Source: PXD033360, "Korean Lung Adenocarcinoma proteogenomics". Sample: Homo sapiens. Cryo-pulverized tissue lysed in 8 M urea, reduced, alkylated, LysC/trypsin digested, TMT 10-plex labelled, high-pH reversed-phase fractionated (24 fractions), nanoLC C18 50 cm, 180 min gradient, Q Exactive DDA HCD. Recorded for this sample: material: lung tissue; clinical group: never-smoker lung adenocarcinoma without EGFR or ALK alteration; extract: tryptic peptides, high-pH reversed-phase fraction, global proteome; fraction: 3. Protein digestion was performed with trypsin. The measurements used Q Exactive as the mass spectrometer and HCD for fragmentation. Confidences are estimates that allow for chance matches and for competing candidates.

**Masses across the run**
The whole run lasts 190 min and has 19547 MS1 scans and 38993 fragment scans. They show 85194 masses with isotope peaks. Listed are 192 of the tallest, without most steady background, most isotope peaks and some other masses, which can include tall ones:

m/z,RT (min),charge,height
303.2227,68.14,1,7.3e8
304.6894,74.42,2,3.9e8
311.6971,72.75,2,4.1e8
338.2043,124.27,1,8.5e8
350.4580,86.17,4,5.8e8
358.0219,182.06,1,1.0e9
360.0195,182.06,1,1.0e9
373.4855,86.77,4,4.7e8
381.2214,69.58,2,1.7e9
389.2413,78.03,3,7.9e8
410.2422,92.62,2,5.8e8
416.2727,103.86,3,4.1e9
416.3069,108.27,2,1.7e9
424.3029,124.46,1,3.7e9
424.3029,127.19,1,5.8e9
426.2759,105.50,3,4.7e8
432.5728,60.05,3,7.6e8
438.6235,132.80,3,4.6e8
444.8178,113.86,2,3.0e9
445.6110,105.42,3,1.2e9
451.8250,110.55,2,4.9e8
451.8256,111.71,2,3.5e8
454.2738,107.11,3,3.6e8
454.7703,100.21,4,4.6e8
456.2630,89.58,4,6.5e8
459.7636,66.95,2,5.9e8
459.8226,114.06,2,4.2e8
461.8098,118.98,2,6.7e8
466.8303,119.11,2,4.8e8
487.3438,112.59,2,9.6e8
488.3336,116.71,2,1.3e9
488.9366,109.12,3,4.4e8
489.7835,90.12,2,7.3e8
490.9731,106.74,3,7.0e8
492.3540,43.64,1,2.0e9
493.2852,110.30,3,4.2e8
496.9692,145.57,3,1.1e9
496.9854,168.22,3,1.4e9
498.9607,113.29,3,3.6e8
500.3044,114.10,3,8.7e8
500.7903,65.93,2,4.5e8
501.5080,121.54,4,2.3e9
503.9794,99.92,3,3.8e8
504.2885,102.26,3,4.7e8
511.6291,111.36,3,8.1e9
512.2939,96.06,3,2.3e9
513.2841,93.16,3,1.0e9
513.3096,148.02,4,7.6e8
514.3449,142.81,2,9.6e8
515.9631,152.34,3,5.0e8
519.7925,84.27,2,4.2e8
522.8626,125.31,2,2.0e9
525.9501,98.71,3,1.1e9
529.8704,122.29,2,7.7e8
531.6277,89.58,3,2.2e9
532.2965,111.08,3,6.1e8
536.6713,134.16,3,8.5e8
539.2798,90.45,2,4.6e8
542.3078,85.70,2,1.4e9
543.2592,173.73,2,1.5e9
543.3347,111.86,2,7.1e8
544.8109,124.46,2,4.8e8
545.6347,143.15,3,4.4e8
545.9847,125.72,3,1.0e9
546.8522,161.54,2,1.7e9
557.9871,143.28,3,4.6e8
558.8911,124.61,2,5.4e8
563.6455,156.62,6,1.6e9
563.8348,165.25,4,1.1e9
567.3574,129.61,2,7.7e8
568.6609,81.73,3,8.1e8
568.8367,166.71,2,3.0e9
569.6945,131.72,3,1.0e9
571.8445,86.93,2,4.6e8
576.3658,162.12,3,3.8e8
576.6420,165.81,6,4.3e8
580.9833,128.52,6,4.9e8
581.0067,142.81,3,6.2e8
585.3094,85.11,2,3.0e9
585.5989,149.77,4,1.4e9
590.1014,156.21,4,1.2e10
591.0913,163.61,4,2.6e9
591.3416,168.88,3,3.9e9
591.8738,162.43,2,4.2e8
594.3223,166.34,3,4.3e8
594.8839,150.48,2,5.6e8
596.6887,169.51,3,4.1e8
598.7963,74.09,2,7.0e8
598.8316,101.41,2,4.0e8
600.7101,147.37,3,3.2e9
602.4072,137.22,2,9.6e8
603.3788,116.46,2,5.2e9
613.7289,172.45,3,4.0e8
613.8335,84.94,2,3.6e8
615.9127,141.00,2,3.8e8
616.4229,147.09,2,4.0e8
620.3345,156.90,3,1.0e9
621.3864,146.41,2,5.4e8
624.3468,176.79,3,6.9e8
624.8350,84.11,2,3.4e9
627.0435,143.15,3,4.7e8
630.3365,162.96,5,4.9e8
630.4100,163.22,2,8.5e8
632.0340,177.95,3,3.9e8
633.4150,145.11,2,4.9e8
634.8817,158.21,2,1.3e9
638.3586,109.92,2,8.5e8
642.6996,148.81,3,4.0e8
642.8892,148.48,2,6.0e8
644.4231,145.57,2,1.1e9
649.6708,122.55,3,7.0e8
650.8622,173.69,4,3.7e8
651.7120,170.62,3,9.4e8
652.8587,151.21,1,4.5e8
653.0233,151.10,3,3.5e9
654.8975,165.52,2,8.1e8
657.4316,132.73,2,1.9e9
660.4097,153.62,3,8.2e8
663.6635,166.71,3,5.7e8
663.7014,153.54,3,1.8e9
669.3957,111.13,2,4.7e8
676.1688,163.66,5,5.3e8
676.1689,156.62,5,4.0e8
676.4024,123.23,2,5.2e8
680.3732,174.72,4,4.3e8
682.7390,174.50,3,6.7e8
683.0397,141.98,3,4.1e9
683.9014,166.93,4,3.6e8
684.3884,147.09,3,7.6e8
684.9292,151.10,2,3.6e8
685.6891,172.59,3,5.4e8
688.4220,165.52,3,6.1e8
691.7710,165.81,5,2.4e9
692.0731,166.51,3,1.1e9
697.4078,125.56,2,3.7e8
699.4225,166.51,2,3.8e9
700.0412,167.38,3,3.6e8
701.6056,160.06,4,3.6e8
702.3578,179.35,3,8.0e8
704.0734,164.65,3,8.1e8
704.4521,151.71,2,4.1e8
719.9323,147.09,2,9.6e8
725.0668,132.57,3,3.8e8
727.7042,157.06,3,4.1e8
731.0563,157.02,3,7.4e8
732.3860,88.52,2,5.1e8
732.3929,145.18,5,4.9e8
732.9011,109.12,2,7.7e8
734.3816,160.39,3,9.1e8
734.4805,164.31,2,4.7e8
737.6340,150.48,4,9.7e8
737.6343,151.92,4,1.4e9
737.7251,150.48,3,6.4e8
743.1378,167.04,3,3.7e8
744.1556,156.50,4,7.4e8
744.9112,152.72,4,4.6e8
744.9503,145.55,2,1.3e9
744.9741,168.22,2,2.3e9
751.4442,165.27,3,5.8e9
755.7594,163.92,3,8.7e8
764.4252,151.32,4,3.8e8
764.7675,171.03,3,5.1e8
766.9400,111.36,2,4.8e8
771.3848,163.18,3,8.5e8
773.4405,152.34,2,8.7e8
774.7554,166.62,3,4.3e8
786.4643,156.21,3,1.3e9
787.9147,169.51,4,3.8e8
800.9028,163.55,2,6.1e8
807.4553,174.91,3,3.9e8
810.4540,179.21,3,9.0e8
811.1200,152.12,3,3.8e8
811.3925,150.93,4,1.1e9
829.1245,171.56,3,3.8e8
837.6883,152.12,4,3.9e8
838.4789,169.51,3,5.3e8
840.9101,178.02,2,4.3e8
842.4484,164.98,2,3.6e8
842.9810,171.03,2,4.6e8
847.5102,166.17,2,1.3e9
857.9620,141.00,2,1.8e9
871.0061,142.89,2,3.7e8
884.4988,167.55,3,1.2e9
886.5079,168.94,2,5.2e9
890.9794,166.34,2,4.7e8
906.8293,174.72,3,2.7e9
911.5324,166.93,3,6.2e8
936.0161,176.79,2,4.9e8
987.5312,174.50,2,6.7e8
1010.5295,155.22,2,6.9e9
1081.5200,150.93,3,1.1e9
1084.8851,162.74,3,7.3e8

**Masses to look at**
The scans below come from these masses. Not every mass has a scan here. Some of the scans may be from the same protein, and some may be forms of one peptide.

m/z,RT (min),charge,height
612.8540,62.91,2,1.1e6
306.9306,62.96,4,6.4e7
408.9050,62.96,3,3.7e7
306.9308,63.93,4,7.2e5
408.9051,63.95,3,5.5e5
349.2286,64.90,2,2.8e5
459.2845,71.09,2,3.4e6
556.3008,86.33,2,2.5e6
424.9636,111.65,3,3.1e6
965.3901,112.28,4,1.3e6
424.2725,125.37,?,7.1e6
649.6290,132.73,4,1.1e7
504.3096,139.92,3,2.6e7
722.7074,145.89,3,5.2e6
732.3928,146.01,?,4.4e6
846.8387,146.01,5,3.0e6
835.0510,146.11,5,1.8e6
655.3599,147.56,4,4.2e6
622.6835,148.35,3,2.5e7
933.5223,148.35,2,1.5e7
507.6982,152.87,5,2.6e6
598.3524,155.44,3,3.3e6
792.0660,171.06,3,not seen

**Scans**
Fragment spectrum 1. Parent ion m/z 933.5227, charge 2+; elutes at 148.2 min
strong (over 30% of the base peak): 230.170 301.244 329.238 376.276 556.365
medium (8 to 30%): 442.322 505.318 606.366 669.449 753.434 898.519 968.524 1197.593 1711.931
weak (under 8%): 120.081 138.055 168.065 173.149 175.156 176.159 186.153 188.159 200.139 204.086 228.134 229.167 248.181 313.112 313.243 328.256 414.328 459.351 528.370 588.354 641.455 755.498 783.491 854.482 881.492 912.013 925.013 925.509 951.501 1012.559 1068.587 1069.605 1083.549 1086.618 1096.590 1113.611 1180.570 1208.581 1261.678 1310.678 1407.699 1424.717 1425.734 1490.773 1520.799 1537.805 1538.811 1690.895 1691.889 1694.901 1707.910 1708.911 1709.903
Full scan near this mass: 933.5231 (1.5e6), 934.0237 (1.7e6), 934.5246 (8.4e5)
Candidate peptides:
1) (tmt)-VINLNDNTFTEK(tmt) [almost certain]
From: Ran GTPase-activating protein 1 (RANGAP1, P46060)
Identified fragments:
ion	m/z
imm. F	120.081
internal-IN-CO	200.139
internal-IN	228.134
intact tag	230.170
a1	301.244
b1	329.238
y1	376.276
a2	414.328
b2	442.322
y2	505.318
a3	528.370
b3	556.365
y3-H2O	588.354
y3	606.366
a4	641.455
b4	669.449
y4	753.434
a5	755.498
b5	783.491
y5	854.482
b6-NH3	881.492
b6	898.519
parent-NH3²⁺	925.013
parent-NH3²⁺ M+1	925.509
y6-NH3	951.501
y6	968.524
b7	1012.559
y7	1083.549
b8-NH3	1096.590
b8	1113.611
y8-NH3	1180.570
y8	1197.593
y9	1310.678
y10-NH3	1407.699
y10	1424.717
b11	1490.773
y11	1537.805
y11 M+1	1538.811

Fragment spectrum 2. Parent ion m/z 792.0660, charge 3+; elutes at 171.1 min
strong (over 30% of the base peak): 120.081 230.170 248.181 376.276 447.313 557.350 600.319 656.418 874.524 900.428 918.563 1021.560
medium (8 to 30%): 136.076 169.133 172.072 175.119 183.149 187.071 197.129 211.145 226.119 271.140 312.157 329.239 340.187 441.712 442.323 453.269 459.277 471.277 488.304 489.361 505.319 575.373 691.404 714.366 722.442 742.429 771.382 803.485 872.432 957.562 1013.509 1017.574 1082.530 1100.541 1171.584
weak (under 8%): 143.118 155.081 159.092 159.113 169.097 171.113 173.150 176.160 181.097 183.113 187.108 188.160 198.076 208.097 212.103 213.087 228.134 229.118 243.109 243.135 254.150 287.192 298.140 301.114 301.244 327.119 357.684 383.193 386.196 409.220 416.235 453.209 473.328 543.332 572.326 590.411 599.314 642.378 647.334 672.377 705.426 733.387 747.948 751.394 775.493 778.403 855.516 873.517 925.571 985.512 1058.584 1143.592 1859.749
Candidate peptides:
1) (tmt)-GPSENGELSAPLELGSMVNGVS with an M+1 precursor [highly likely]
2) (tmt)-GPSENGELSAPLELGSMVN(deam)GVS [less likely]
From: RNA-binding protein FXR2 (FXR2, P51116)
Identified fragments (best match):
ion	m/z
y2-H2O	187.108
intact tag	230.170
b1	287.192
b3-H2O	453.269
b3	471.277
a4	572.326
b4	600.319
b5	714.366
b6	771.382
a7	872.432
b7	900.428
a8	985.512
b8	1013.509
b9-H2O	1082.530
b9	1100.541
a10	1143.592
b10	1171.584

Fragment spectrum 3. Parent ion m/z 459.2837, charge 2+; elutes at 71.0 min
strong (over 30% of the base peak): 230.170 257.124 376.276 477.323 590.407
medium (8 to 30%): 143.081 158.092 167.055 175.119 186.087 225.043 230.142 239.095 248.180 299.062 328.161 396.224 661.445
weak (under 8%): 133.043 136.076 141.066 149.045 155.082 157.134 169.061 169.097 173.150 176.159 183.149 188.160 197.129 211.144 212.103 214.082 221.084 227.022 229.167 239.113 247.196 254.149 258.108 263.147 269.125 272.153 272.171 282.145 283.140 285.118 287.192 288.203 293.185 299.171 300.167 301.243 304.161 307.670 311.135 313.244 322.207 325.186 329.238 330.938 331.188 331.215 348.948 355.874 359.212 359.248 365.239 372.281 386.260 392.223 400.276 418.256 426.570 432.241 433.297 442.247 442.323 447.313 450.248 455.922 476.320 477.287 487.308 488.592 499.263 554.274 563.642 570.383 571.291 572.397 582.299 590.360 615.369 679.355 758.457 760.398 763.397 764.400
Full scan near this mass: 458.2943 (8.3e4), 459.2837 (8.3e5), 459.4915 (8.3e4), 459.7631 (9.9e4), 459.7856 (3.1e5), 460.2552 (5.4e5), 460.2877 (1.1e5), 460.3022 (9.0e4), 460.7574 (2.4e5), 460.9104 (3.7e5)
Candidate peptides:
1) AANAITK(tmt) [highly likely]
From: Tropomodulin-3 (TMOD3, Q9NYL9)
Identified fragments:
ion	m/z
b2	143.081
internal-AN-CO	158.092
internal-AN	186.087
intact tag	230.170
b3-H2O	239.113
b3	257.124
internal-NAI	299.171
a4	300.167
b4-NH3	311.135
b4	328.161
y1-NH3	359.248
y1	376.276
y2	477.323
y3-H2O	572.397
y3	590.407
y4	661.445
y5-NH3	758.457

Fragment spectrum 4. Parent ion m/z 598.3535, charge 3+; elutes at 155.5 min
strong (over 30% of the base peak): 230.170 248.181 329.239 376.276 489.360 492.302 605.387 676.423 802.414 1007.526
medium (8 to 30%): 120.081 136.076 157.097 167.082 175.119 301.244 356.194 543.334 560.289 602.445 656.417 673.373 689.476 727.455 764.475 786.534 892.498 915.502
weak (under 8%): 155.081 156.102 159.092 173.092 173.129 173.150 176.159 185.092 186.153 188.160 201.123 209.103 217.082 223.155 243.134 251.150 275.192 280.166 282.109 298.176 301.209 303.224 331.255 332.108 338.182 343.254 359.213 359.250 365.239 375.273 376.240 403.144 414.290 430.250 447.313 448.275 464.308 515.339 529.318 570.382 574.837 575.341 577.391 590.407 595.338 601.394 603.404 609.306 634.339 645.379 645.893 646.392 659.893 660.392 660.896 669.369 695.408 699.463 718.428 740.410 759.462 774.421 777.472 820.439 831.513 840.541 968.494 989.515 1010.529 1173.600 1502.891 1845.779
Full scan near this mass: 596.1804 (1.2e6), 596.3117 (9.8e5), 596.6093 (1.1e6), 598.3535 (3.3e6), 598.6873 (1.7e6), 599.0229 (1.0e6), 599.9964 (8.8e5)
Candidate peptides:
1) (tmt)-VYLATDDPSLLK(tmt) [almost certain]
From: Alpha-(1,6)-fucosyltransferase (FUT8, Q9BYC5)
Identified fragments:
ion	m/z
imm. Y	136.076
internal-AT-H2O	155.081
internal-PS-CO	157.097
internal-PS-H2O	167.082
internal-AT	173.092
internal-SL-CO	173.129
internal-PS	185.092
internal-SL	201.123
internal-TD	217.082
intact tag	230.170
internal-PSL-H2O	280.166
internal-PSL	298.176
a1	301.244
b1	329.239
internal-TDD	332.108
y1-NH3	359.250
y1	376.276
internal-ATDD	403.144
a2	464.308
y2	489.360
b2	492.302
a3	577.391
y3	602.445
b3	605.387
b4	676.423
y4	689.476
b5-H2O	759.462
b5	777.472
y5	786.534
b6	892.498
b7-H2O	989.515
b7	1007.526
b9-H2O	1173.600

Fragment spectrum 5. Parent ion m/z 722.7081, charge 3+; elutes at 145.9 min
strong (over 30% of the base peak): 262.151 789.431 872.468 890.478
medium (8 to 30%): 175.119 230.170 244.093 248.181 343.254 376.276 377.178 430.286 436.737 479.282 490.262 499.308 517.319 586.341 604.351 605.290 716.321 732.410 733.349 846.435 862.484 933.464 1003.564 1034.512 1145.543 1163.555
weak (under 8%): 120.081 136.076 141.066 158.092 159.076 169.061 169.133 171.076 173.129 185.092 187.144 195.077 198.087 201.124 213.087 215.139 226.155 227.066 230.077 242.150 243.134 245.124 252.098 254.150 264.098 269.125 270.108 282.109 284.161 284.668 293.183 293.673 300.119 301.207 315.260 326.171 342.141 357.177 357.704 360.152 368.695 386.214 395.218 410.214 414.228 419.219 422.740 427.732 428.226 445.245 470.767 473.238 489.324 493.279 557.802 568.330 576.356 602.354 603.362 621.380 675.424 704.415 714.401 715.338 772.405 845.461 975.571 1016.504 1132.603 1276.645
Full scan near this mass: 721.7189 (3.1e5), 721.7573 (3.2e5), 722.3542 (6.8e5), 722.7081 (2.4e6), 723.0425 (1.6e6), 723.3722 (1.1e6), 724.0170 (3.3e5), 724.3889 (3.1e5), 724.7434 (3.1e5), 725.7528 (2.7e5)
Candidate peptides:
1) (tmt)-LSSSQGTIETSLQDIDSR [almost certain]
From: Serine/threonine-protein kinase TBK1 (TBK1, Q9UHD2)
Identified fragments:
ion	m/z
internal-GT-H2O	141.066
y1-NH3	158.092
internal-GT	159.076
internal-SL-CO	173.129
y1	175.119
internal-TI-CO	187.144
internal-SL	201.124
internal-TI	215.139
intact tag	230.170
internal-LQ	242.150
internal-IE	243.134
internal-QD	244.093
y2-NH3	245.124
y2	262.151
a1	315.260
b1	343.254
internal-LQD	357.177
y3-NH3	360.152
y3	377.178
b2	430.286
y4-NH3	473.238
a3	489.324
y4	490.262
b3-H2O	499.308
b3	517.319
a4	576.356
b4-H2O	586.341
b4	604.351
y5	605.290
a5	704.415
b5-H2O	714.401
y6-H2O	715.338
y6-NH3	716.321
b5	732.410
y6	733.349
b6-NH3	772.405
b6	789.431
y7	846.435
a7	862.484
b7-H2O	872.468
b7	890.478
y8	933.464
a8	975.571
b8	1003.564
y9-H2O	1016.504
y9	1034.512
b9	1132.603
y10-H2O	1145.543
y10	1163.555
y11	1276.645

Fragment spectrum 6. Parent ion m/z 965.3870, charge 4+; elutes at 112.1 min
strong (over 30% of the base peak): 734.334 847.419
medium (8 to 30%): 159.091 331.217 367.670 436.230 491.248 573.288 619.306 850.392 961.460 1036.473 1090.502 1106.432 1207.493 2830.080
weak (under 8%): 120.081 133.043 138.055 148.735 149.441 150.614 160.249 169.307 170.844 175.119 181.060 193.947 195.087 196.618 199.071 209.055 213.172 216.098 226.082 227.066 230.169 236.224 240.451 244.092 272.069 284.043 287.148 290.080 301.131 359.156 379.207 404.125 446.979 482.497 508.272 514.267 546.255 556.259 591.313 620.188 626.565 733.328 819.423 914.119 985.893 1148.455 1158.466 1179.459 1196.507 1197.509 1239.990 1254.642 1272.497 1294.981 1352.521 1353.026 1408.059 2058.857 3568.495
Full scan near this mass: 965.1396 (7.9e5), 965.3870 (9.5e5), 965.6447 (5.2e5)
Candidate peptides:
1) (tmt)-TC(cam)QDINEC(cam)ETTN(deam)EC(cam)REDEM(ox)C(cam)WNYHGGFR with an M+1 precursor [more likely than not]
2) (tmt)-TC(cam)QDINEC(cam)ETTNEC(cam)REDEM(ox)C(cam)WNYHGGFR with an M+2 precursor [less likely]
From: EGF-containing fibulin-like extracellular matrix protein 1 (EFEMP1, Q12805)
Identified fragments (best match):
ion	m/z
imm. F	120.081
imm. C(cam)	133.043
imm. W	159.091
y1	175.119
internal-HG	195.087
internal-QD-CO	216.098
intact tag	230.169
internal-QD	244.092
internal-EC(cam)-H2O	272.069
y5²⁺	287.148
internal-EC(cam)	290.080
internal-WN	301.131
b1	331.217
y3	379.207
internal-C(cam)QD	404.125
y4	436.230
b2	491.248
y5-NH3	556.259
y5	573.288
a3	591.313
b3	619.306
b4	734.334
a5	819.423
b5	847.419
y7	850.392
b6	961.460
y8	1036.473
b7	1090.502
b26³⁺	1179.459
y9	1196.507
y9 M+1	1197.509

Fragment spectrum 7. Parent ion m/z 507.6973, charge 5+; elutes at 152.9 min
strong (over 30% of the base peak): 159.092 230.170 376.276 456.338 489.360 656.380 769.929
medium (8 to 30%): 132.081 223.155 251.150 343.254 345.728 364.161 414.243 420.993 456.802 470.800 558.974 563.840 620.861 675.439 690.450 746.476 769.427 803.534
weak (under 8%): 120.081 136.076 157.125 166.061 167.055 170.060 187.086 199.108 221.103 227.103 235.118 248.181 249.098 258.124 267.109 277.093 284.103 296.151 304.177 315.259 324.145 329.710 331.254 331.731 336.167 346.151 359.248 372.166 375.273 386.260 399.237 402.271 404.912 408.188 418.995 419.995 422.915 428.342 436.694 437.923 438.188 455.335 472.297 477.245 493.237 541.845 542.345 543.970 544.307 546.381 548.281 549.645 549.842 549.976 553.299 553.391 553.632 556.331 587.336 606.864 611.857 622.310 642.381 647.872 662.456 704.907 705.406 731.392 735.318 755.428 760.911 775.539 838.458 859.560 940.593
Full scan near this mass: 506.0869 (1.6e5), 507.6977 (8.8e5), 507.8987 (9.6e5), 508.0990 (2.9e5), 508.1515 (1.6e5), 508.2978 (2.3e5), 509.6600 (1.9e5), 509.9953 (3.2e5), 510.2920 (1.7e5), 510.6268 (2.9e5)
Candidate peptides:
1) (tmt)-LLPHLHWNAPEHLAWLK(tmt) with an M+1 precursor [almost certain]
From: Germinal-center associated nuclear protein (MCM3AP, O60318)
Identified fragments:
ion	m/z
imm. W	159.092
internal-PE-CO	199.108
internal-HL-CO	223.155
internal-PE	227.103
intact tag	230.170
internal-PH	235.118
internal-EH-H2O	249.098
internal-HL	251.150
internal-AW	258.124
internal-EH	267.109
internal-HW-CO	296.151
a1	315.259
internal-HW	324.145
y3-NH3²⁺	329.710
b1	343.254
b4²⁺	345.728
internal-PEH-H2O	346.151
y1-NH3	359.248
internal-PEH	364.161
internal-WNA	372.166
y1	376.276
b5²⁺	402.271
b8³⁺	414.243
a2	428.342
b9³⁺	437.923
internal-HWN	438.188
b2	456.338
b6²⁺	470.800
internal-PEHL	477.245
y2	489.360
internal-PEHLA	548.281
b3	553.391
b12³⁺	558.974
b7²⁺	563.840
y8²⁺	611.857
b8²⁺	620.861
b9-NH3²⁺	647.872
b9²⁺	656.380
a4	662.456
y3	675.439
b4	690.450
b10²⁺	704.907
b10²⁺ M+1	705.406
y4	746.476
b11-NH3²⁺	760.911
b11²⁺	769.427
b11²⁺ M+1	769.929
a5	775.539
b5	803.534
y5	859.560
b6	940.593

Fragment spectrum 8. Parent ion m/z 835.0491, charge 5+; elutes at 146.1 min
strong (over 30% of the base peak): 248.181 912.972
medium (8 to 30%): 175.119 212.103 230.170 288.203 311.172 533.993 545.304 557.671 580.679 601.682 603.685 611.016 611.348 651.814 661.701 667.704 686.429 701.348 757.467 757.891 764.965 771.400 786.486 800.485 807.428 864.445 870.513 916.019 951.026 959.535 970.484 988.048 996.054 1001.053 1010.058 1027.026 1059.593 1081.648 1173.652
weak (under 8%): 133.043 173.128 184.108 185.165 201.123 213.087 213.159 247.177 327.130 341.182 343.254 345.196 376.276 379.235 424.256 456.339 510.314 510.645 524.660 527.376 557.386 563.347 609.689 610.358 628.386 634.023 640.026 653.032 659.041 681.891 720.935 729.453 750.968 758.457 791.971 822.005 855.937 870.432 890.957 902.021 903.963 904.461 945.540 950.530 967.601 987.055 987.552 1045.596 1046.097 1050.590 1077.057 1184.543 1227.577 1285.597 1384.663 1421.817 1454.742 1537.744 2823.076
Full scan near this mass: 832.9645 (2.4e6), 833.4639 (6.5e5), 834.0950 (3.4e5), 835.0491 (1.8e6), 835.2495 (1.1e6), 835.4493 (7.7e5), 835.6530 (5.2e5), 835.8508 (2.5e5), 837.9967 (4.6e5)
Candidate peptides: not identified

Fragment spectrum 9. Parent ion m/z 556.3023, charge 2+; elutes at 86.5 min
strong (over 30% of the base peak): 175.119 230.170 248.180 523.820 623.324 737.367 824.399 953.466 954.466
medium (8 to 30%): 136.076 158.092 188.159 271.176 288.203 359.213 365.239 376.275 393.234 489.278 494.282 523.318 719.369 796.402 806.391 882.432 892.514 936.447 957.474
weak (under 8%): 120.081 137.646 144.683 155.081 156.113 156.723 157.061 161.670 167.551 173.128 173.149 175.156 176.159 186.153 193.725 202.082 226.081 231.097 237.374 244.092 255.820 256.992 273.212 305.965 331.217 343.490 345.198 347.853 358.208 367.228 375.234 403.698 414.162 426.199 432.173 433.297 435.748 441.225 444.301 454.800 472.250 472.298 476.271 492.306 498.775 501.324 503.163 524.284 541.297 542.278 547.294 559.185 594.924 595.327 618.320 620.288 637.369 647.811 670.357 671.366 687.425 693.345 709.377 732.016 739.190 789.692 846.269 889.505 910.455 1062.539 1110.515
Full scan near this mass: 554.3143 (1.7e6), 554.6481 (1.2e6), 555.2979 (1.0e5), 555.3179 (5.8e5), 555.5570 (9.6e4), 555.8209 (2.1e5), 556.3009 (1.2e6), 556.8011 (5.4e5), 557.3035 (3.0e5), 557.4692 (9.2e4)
Candidate peptides:
1) (tmt)-YTENSLR [almost certain]
From: Alpha-(1,6)-fucosyltransferase (FUT8, Q9BYC5)
Identified fragments:
ion	m/z
imm. Y	136.076
y1-NH3	158.092
y1	175.119
intact tag	230.170
y2-NH3	271.176
y2	288.203
y3-NH3	358.208
a1	365.239
y3	375.234
b1	393.234
internal-TENS	432.173
y4-NH3	472.250
b2-H2O	476.271
y4	489.278
b2	494.282
parent-H2O²⁺	547.294
a3	595.327
y5	618.320
b3	623.324
y6	719.369
b4	737.367
a5	796.402
b5-H2O	806.391
b5	824.399

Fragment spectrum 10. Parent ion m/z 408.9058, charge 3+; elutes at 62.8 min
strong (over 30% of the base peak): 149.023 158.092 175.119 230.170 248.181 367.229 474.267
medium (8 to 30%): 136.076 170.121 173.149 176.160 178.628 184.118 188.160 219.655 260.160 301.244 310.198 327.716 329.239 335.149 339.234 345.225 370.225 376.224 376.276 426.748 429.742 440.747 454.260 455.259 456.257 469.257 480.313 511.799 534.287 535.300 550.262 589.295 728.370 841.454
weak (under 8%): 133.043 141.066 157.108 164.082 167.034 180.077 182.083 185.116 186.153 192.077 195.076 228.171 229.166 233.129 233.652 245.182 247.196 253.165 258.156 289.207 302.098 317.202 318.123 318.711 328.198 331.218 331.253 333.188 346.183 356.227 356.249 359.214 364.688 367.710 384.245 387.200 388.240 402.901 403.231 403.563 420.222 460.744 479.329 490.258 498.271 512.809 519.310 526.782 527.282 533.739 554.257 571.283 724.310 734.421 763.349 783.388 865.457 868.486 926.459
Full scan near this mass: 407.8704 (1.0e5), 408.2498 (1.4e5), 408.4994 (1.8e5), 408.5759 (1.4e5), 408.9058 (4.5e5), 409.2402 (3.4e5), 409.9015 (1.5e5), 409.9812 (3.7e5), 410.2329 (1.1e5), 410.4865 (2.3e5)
Candidate peptides:
1) (tmt)-HLRDEGLR [almost certain]
From: Vesicle-associated membrane protein-associated protein A (VAPA, Q9P0L0)
Identified fragments:
ion	m/z
y1-H2O	157.108
y1-NH3	158.092
y1	175.119
b1²⁺	184.118
intact tag	230.170
internal-DEG	302.098
b3-NH3²⁺	310.198
b3²⁺	318.711
y3-NH3	328.198
a1	339.234
y3	345.225
y6-NH3²⁺	364.688
b1	367.229
b4-NH3²⁺	367.710
b4²⁺	376.224
parent-H2O³⁺	402.901
parent-NH3³⁺	403.231
parent-NH3³⁺ M+1	403.563
y7²⁺	429.742
b5²⁺	440.747
y4-H2O	456.257
b6-NH3²⁺	460.744
b6²⁺	469.257
y4	474.267
b2	480.313
y5-H2O	571.283
y5	589.295
y6-NH3	728.370
b4-NH3	734.421
y7-NH3	841.454

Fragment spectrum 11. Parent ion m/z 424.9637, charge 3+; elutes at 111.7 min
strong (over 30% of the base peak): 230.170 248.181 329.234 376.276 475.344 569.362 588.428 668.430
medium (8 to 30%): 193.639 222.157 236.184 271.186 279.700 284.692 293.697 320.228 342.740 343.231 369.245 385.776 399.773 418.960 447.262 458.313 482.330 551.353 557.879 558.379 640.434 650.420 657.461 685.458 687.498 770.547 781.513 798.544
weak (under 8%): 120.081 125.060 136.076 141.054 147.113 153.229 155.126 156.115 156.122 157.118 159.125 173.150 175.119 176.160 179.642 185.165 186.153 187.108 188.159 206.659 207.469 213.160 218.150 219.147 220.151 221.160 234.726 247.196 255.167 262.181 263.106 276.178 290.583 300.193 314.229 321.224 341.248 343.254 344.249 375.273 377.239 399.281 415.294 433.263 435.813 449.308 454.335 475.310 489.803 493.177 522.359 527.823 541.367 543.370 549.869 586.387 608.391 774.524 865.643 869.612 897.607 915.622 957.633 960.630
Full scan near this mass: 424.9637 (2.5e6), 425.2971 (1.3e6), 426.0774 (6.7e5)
Candidate peptides:
1) (tmt)-RLSVLVK(tmt) [highly likely]
From: Small ribosomal subunit protein uS10m (MRPS10, P82664)
Identified fragments:
ion	m/z
internal-VL-CO	185.165
internal-SV	187.108
b1²⁺	193.639
internal-VL	213.160
intact tag	230.170
b3-H2O²⁺	284.692
b3²⁺	293.697
internal-LSV	300.193
b4²⁺	343.231
y4²⁺	344.249
y1	376.276
b5²⁺	399.773
parent-H2O³⁺	418.960
b6²⁺	449.308
y2-NH3	458.313
y2	475.344
b2-NH3	482.330
b3-NH3	569.362
b3	586.387
y3	588.428
a4	657.461
b4-NH3	668.430
b4	685.458
y4	687.498
a5	770.547
y5	774.524
b5-NH3	781.513
b5	798.544
a6	869.612
b6	897.607

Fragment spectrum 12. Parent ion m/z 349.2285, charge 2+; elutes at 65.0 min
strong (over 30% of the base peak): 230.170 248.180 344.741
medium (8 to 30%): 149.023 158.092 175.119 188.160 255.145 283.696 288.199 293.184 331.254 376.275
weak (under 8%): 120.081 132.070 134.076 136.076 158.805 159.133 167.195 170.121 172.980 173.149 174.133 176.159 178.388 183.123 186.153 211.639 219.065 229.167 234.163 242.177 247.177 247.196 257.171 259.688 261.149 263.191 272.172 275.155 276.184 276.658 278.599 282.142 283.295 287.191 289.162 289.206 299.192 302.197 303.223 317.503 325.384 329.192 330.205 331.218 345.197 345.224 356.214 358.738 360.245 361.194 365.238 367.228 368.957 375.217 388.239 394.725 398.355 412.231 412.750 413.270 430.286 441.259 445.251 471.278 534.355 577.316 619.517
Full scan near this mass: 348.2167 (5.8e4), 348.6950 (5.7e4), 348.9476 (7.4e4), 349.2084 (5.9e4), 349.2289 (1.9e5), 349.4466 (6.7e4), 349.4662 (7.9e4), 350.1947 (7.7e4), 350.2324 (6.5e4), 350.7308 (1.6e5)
Candidate peptides: no reliable match

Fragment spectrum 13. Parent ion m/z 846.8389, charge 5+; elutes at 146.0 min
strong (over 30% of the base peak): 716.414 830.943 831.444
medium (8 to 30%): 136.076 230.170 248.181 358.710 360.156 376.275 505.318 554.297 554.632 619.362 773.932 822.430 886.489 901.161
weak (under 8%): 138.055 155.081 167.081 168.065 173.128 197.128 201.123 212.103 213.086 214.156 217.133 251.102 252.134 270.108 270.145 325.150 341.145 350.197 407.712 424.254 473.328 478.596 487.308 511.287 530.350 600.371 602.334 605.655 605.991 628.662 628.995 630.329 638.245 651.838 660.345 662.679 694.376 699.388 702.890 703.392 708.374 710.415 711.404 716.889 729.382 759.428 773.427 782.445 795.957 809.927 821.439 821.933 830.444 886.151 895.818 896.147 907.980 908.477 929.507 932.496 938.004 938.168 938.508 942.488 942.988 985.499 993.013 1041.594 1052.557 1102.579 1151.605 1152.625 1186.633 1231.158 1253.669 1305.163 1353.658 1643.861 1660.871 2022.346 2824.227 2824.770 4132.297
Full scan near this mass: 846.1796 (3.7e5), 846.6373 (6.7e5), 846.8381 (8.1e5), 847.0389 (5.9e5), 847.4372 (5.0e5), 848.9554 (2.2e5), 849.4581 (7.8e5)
Candidate peptides:
1) (tmt)-RYC(cam)VRPNSGIIDPGSTVTVSVM(ox)LQPFDYDPNEK(tmt) with an M+1 precursor [highly likely]
From: Vesicle-associated membrane protein-associated protein A (VAPA, Q9P0L0)
Identified fragments:
ion	m/z
imm. Y	136.076
internal-PG	155.081
internal-TV-CO	173.128
internal-TV	201.123
internal-PN	212.103
internal-DP	213.086
intact tag	230.170
internal-DPG	270.108
internal-PNE	341.145
y4-NH3²⁺	350.197
y4²⁺	358.710
internal-PFD	360.156
y1	376.275
y5-NH3²⁺	407.712
y2-H2O	487.308
y2	505.318
b12³⁺	554.297
b12³⁺ M+1	554.632
y3-NH3	602.334
b14³⁺	605.655
b14³⁺ M+1	605.991
y3	619.362
internal-PFDYD	638.245
b9-NH3²⁺	651.838
b9²⁺	660.345
y4-NH3	699.388
b10-NH3²⁺	708.374
y4	716.414
b10²⁺	716.889
b11²⁺	773.427
b11²⁺ M+1	773.932
b12-H2O²⁺	821.933
b12-NH3²⁺	822.430
b12²⁺	830.943
y5	831.444
b14²⁺	907.980
b14²⁺ M+1	908.477
b15-H2O²⁺	942.488
b15-NH3²⁺	942.988
b16-H2O²⁺	993.013
b19²⁺	1151.605
y9	1353.658
b12-NH3	1643.861
b12	1660.871

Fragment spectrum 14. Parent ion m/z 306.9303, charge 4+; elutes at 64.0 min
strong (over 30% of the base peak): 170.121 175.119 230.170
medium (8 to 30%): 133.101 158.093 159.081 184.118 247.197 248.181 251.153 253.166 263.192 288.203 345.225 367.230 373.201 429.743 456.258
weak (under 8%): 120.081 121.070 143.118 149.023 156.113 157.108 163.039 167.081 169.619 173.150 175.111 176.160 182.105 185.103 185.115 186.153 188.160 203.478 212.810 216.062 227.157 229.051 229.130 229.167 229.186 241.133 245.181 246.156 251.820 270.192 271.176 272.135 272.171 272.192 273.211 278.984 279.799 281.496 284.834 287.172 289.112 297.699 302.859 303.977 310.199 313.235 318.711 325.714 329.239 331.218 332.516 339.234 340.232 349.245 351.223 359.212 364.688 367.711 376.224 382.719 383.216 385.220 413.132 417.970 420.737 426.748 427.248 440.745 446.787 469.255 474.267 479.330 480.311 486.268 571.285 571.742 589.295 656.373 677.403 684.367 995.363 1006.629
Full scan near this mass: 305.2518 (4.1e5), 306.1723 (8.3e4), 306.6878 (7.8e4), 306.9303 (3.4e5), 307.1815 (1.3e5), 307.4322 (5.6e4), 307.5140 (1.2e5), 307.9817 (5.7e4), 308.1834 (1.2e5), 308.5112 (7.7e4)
The same neutral mass as scan 10, at another charge. Recurring here: scan 10's b4²⁺, b5²⁺, b6²⁺, y1, y3, y4, y5 and y7²⁺.
Candidate peptides:
1) (tmt)-HLRDEGLR [almost certain]
From: Vesicle-associated membrane protein-associated protein A (VAPA, Q9P0L0)
Identified fragments:
ion	m/z
y1-H2O	157.108
y1-NH3	158.093
y1	175.119
b1²⁺	184.118
b3³⁺	212.810
intact tag	230.170
b4³⁺	251.153
y2-H2O	270.192
y2-NH3	271.176
y2	288.203
b3-NH3²⁺	310.199
b3²⁺	318.711
a1	339.234
y3	345.225
y6-NH3²⁺	364.688
b1	367.230
b4-NH3²⁺	367.711
y6²⁺	373.201
b4²⁺	376.224
internal-LRD	385.220
y7-H2O²⁺	420.737
y7²⁺	429.743
b5²⁺	440.745
y4-H2O	456.258
b6²⁺	469.255
y4	474.267
b2	480.311
y5-H2O	571.285
y5	589.295

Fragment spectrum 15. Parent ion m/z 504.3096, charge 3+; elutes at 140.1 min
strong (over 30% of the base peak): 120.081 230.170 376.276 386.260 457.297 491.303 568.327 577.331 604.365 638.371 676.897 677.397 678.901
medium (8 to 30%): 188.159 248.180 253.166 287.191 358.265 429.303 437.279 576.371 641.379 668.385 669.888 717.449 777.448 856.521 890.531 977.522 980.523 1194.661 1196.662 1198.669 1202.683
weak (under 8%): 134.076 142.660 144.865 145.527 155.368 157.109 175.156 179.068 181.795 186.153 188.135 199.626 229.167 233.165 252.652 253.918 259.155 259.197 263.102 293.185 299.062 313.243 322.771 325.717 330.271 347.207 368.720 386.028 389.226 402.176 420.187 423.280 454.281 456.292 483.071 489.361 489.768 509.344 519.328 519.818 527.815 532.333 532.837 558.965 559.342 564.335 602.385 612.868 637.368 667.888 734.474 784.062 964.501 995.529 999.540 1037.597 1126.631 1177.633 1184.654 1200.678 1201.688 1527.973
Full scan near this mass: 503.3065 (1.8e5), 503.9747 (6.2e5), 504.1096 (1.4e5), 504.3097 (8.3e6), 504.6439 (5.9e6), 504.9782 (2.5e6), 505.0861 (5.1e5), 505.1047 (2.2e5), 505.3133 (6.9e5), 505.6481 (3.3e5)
Candidate peptides:
1) (tmt)-GVAFIRFDK(tmt) [almost certain]
From: ELAV-like protein 1 (ELAVL1, Q15717)
Identified fragments:
ion	m/z
imm. F	120.081
intact tag	230.170
a1	259.197
internal-FD	263.102
b1	287.191
a2	358.265
y1	376.276
b2	386.260
y4-NH3²⁺	389.226
a3	429.303
b6²⁺	437.279
y5²⁺	454.281
b3	457.297
y2	491.303
y6²⁺	527.815
b8²⁺	568.327
a4	576.371
b4	604.365
y8²⁺	612.868
y3	638.371
b5	717.449
y4-NH3	777.448
b6-NH3	856.521
y5-NH3	890.531
y6-NH3	1037.597

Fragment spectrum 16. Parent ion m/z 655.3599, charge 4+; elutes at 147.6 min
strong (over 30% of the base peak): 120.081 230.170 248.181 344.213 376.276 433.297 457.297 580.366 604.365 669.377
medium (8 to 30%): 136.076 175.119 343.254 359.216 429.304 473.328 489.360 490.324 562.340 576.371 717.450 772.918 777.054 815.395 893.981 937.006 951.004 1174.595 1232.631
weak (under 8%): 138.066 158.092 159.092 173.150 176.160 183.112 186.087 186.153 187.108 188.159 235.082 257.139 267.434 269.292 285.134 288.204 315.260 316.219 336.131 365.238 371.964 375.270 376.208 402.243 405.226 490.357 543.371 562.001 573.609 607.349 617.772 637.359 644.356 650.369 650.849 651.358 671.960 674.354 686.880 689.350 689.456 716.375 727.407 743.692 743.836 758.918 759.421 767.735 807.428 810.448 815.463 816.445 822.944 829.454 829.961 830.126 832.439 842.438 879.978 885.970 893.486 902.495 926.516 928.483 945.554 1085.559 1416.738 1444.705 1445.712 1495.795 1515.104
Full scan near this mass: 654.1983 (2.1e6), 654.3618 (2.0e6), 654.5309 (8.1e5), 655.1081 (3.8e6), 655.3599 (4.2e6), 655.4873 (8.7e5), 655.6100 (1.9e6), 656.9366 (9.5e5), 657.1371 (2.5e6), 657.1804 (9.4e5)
Candidate peptides:
1) (tmt)-NIPDYLNDRTILENHFGK(tmt) with an M+1 precursor [almost certain]
From: Germinal-center associated nuclear protein (MCM3AP, O60318)
Identified fragments:
ion	m/z
imm. F	120.081
imm. Y	136.076
intact tag	230.170
internal-HF-CO	257.139
internal-HF	285.134
a1	316.219
b1	344.213
y4²⁺	359.216
y1	376.276
a2	429.304
y2	433.297
b2	457.297
y3	580.366
parent-NH3⁴⁺	650.849
b4	669.377
b10²⁺	716.375
b11²⁺	772.918
b12²⁺	829.454
b12²⁺ M+1	829.961
b5	832.439
y13²⁺	893.486
b13²⁺	893.981
b14²⁺	951.004
b8	1174.595

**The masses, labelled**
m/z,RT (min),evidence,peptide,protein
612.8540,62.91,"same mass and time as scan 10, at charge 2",(tmt)-HLRDEGLR,VAPA
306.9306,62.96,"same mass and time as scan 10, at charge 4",(tmt)-HLRDEGLR,VAPA
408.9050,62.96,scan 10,(tmt)-HLRDEGLR,VAPA
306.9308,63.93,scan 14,(tmt)-HLRDEGLR,VAPA
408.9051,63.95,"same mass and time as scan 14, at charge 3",(tmt)-HLRDEGLR,VAPA
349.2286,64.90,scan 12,unlabelled,-
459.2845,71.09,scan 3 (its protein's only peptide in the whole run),AANAITK(tmt),TMOD3 (rests on one peptide)
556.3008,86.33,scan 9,(tmt)-YTENSLR,FUT8
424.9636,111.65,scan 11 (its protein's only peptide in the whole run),(tmt)-RLSVLVK(tmt),MRPS10 (rests on one peptide)
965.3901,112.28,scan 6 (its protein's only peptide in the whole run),(tmt)-TC(cam)QDINEC(cam)ETTN(deam)EC(cam)REDEM(ox)C(cam)WNYHGGFR with an M+1 precursor (uncertain),EFEMP1 (rests on one peptide)
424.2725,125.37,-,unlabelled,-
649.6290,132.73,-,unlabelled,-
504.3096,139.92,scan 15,(tmt)-GVAFIRFDK(tmt),ELAVL1
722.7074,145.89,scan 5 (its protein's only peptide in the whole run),(tmt)-LSSSQGTIETSLQDIDSR,TBK1 (rests on one peptide)
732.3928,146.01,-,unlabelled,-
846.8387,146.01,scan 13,(tmt)-RYC(cam)VRPNSGIIDPGSTVTVSVM(ox)LQPFDYDPNEK(tmt) with an M+1 precursor,VAPA
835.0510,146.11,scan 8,unlabelled,-
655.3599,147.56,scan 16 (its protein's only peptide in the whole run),(tmt)-NIPDYLNDRTILENHFGK(tmt) with an M+1 precursor,MCM3AP (rests on one peptide)
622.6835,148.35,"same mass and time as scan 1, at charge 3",(tmt)-VINLNDNTFTEK(tmt),RANGAP1
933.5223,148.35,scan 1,(tmt)-VINLNDNTFTEK(tmt),RANGAP1
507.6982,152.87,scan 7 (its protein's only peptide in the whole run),(tmt)-LLPHLHWNAPEHLAWLK(tmt) with an M+1 precursor,MCM3AP (rests on one peptide)
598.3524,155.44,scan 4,(tmt)-VYLATDDPSLLK(tmt),FUT8
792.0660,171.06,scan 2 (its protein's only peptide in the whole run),(tmt)-GPSENGELSAPLELGSMVNGVS with an M+1 precursor,FXR2 (rests on one peptide)

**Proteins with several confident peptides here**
- Scans 4 and 9: 2 peptides of Alpha-(1,6)-fucosyltransferase (FUT8, Q9BYC5). These scans cover residues 404-415 and 442-448 of its 575 residues.
- Scans 7 and 16: 2 peptides of Germinal-center associated nuclear protein (MCM3AP, O60318). These scans cover residues 441-458 and 1646-1662 of its 1980 residues.
- Scans 10, 13 and 14: 2 peptides of Vesicle-associated membrane protein-associated protein A (VAPA, Q9P0L0). These scans cover residues 58-90 and 195-202 of its 249 residues.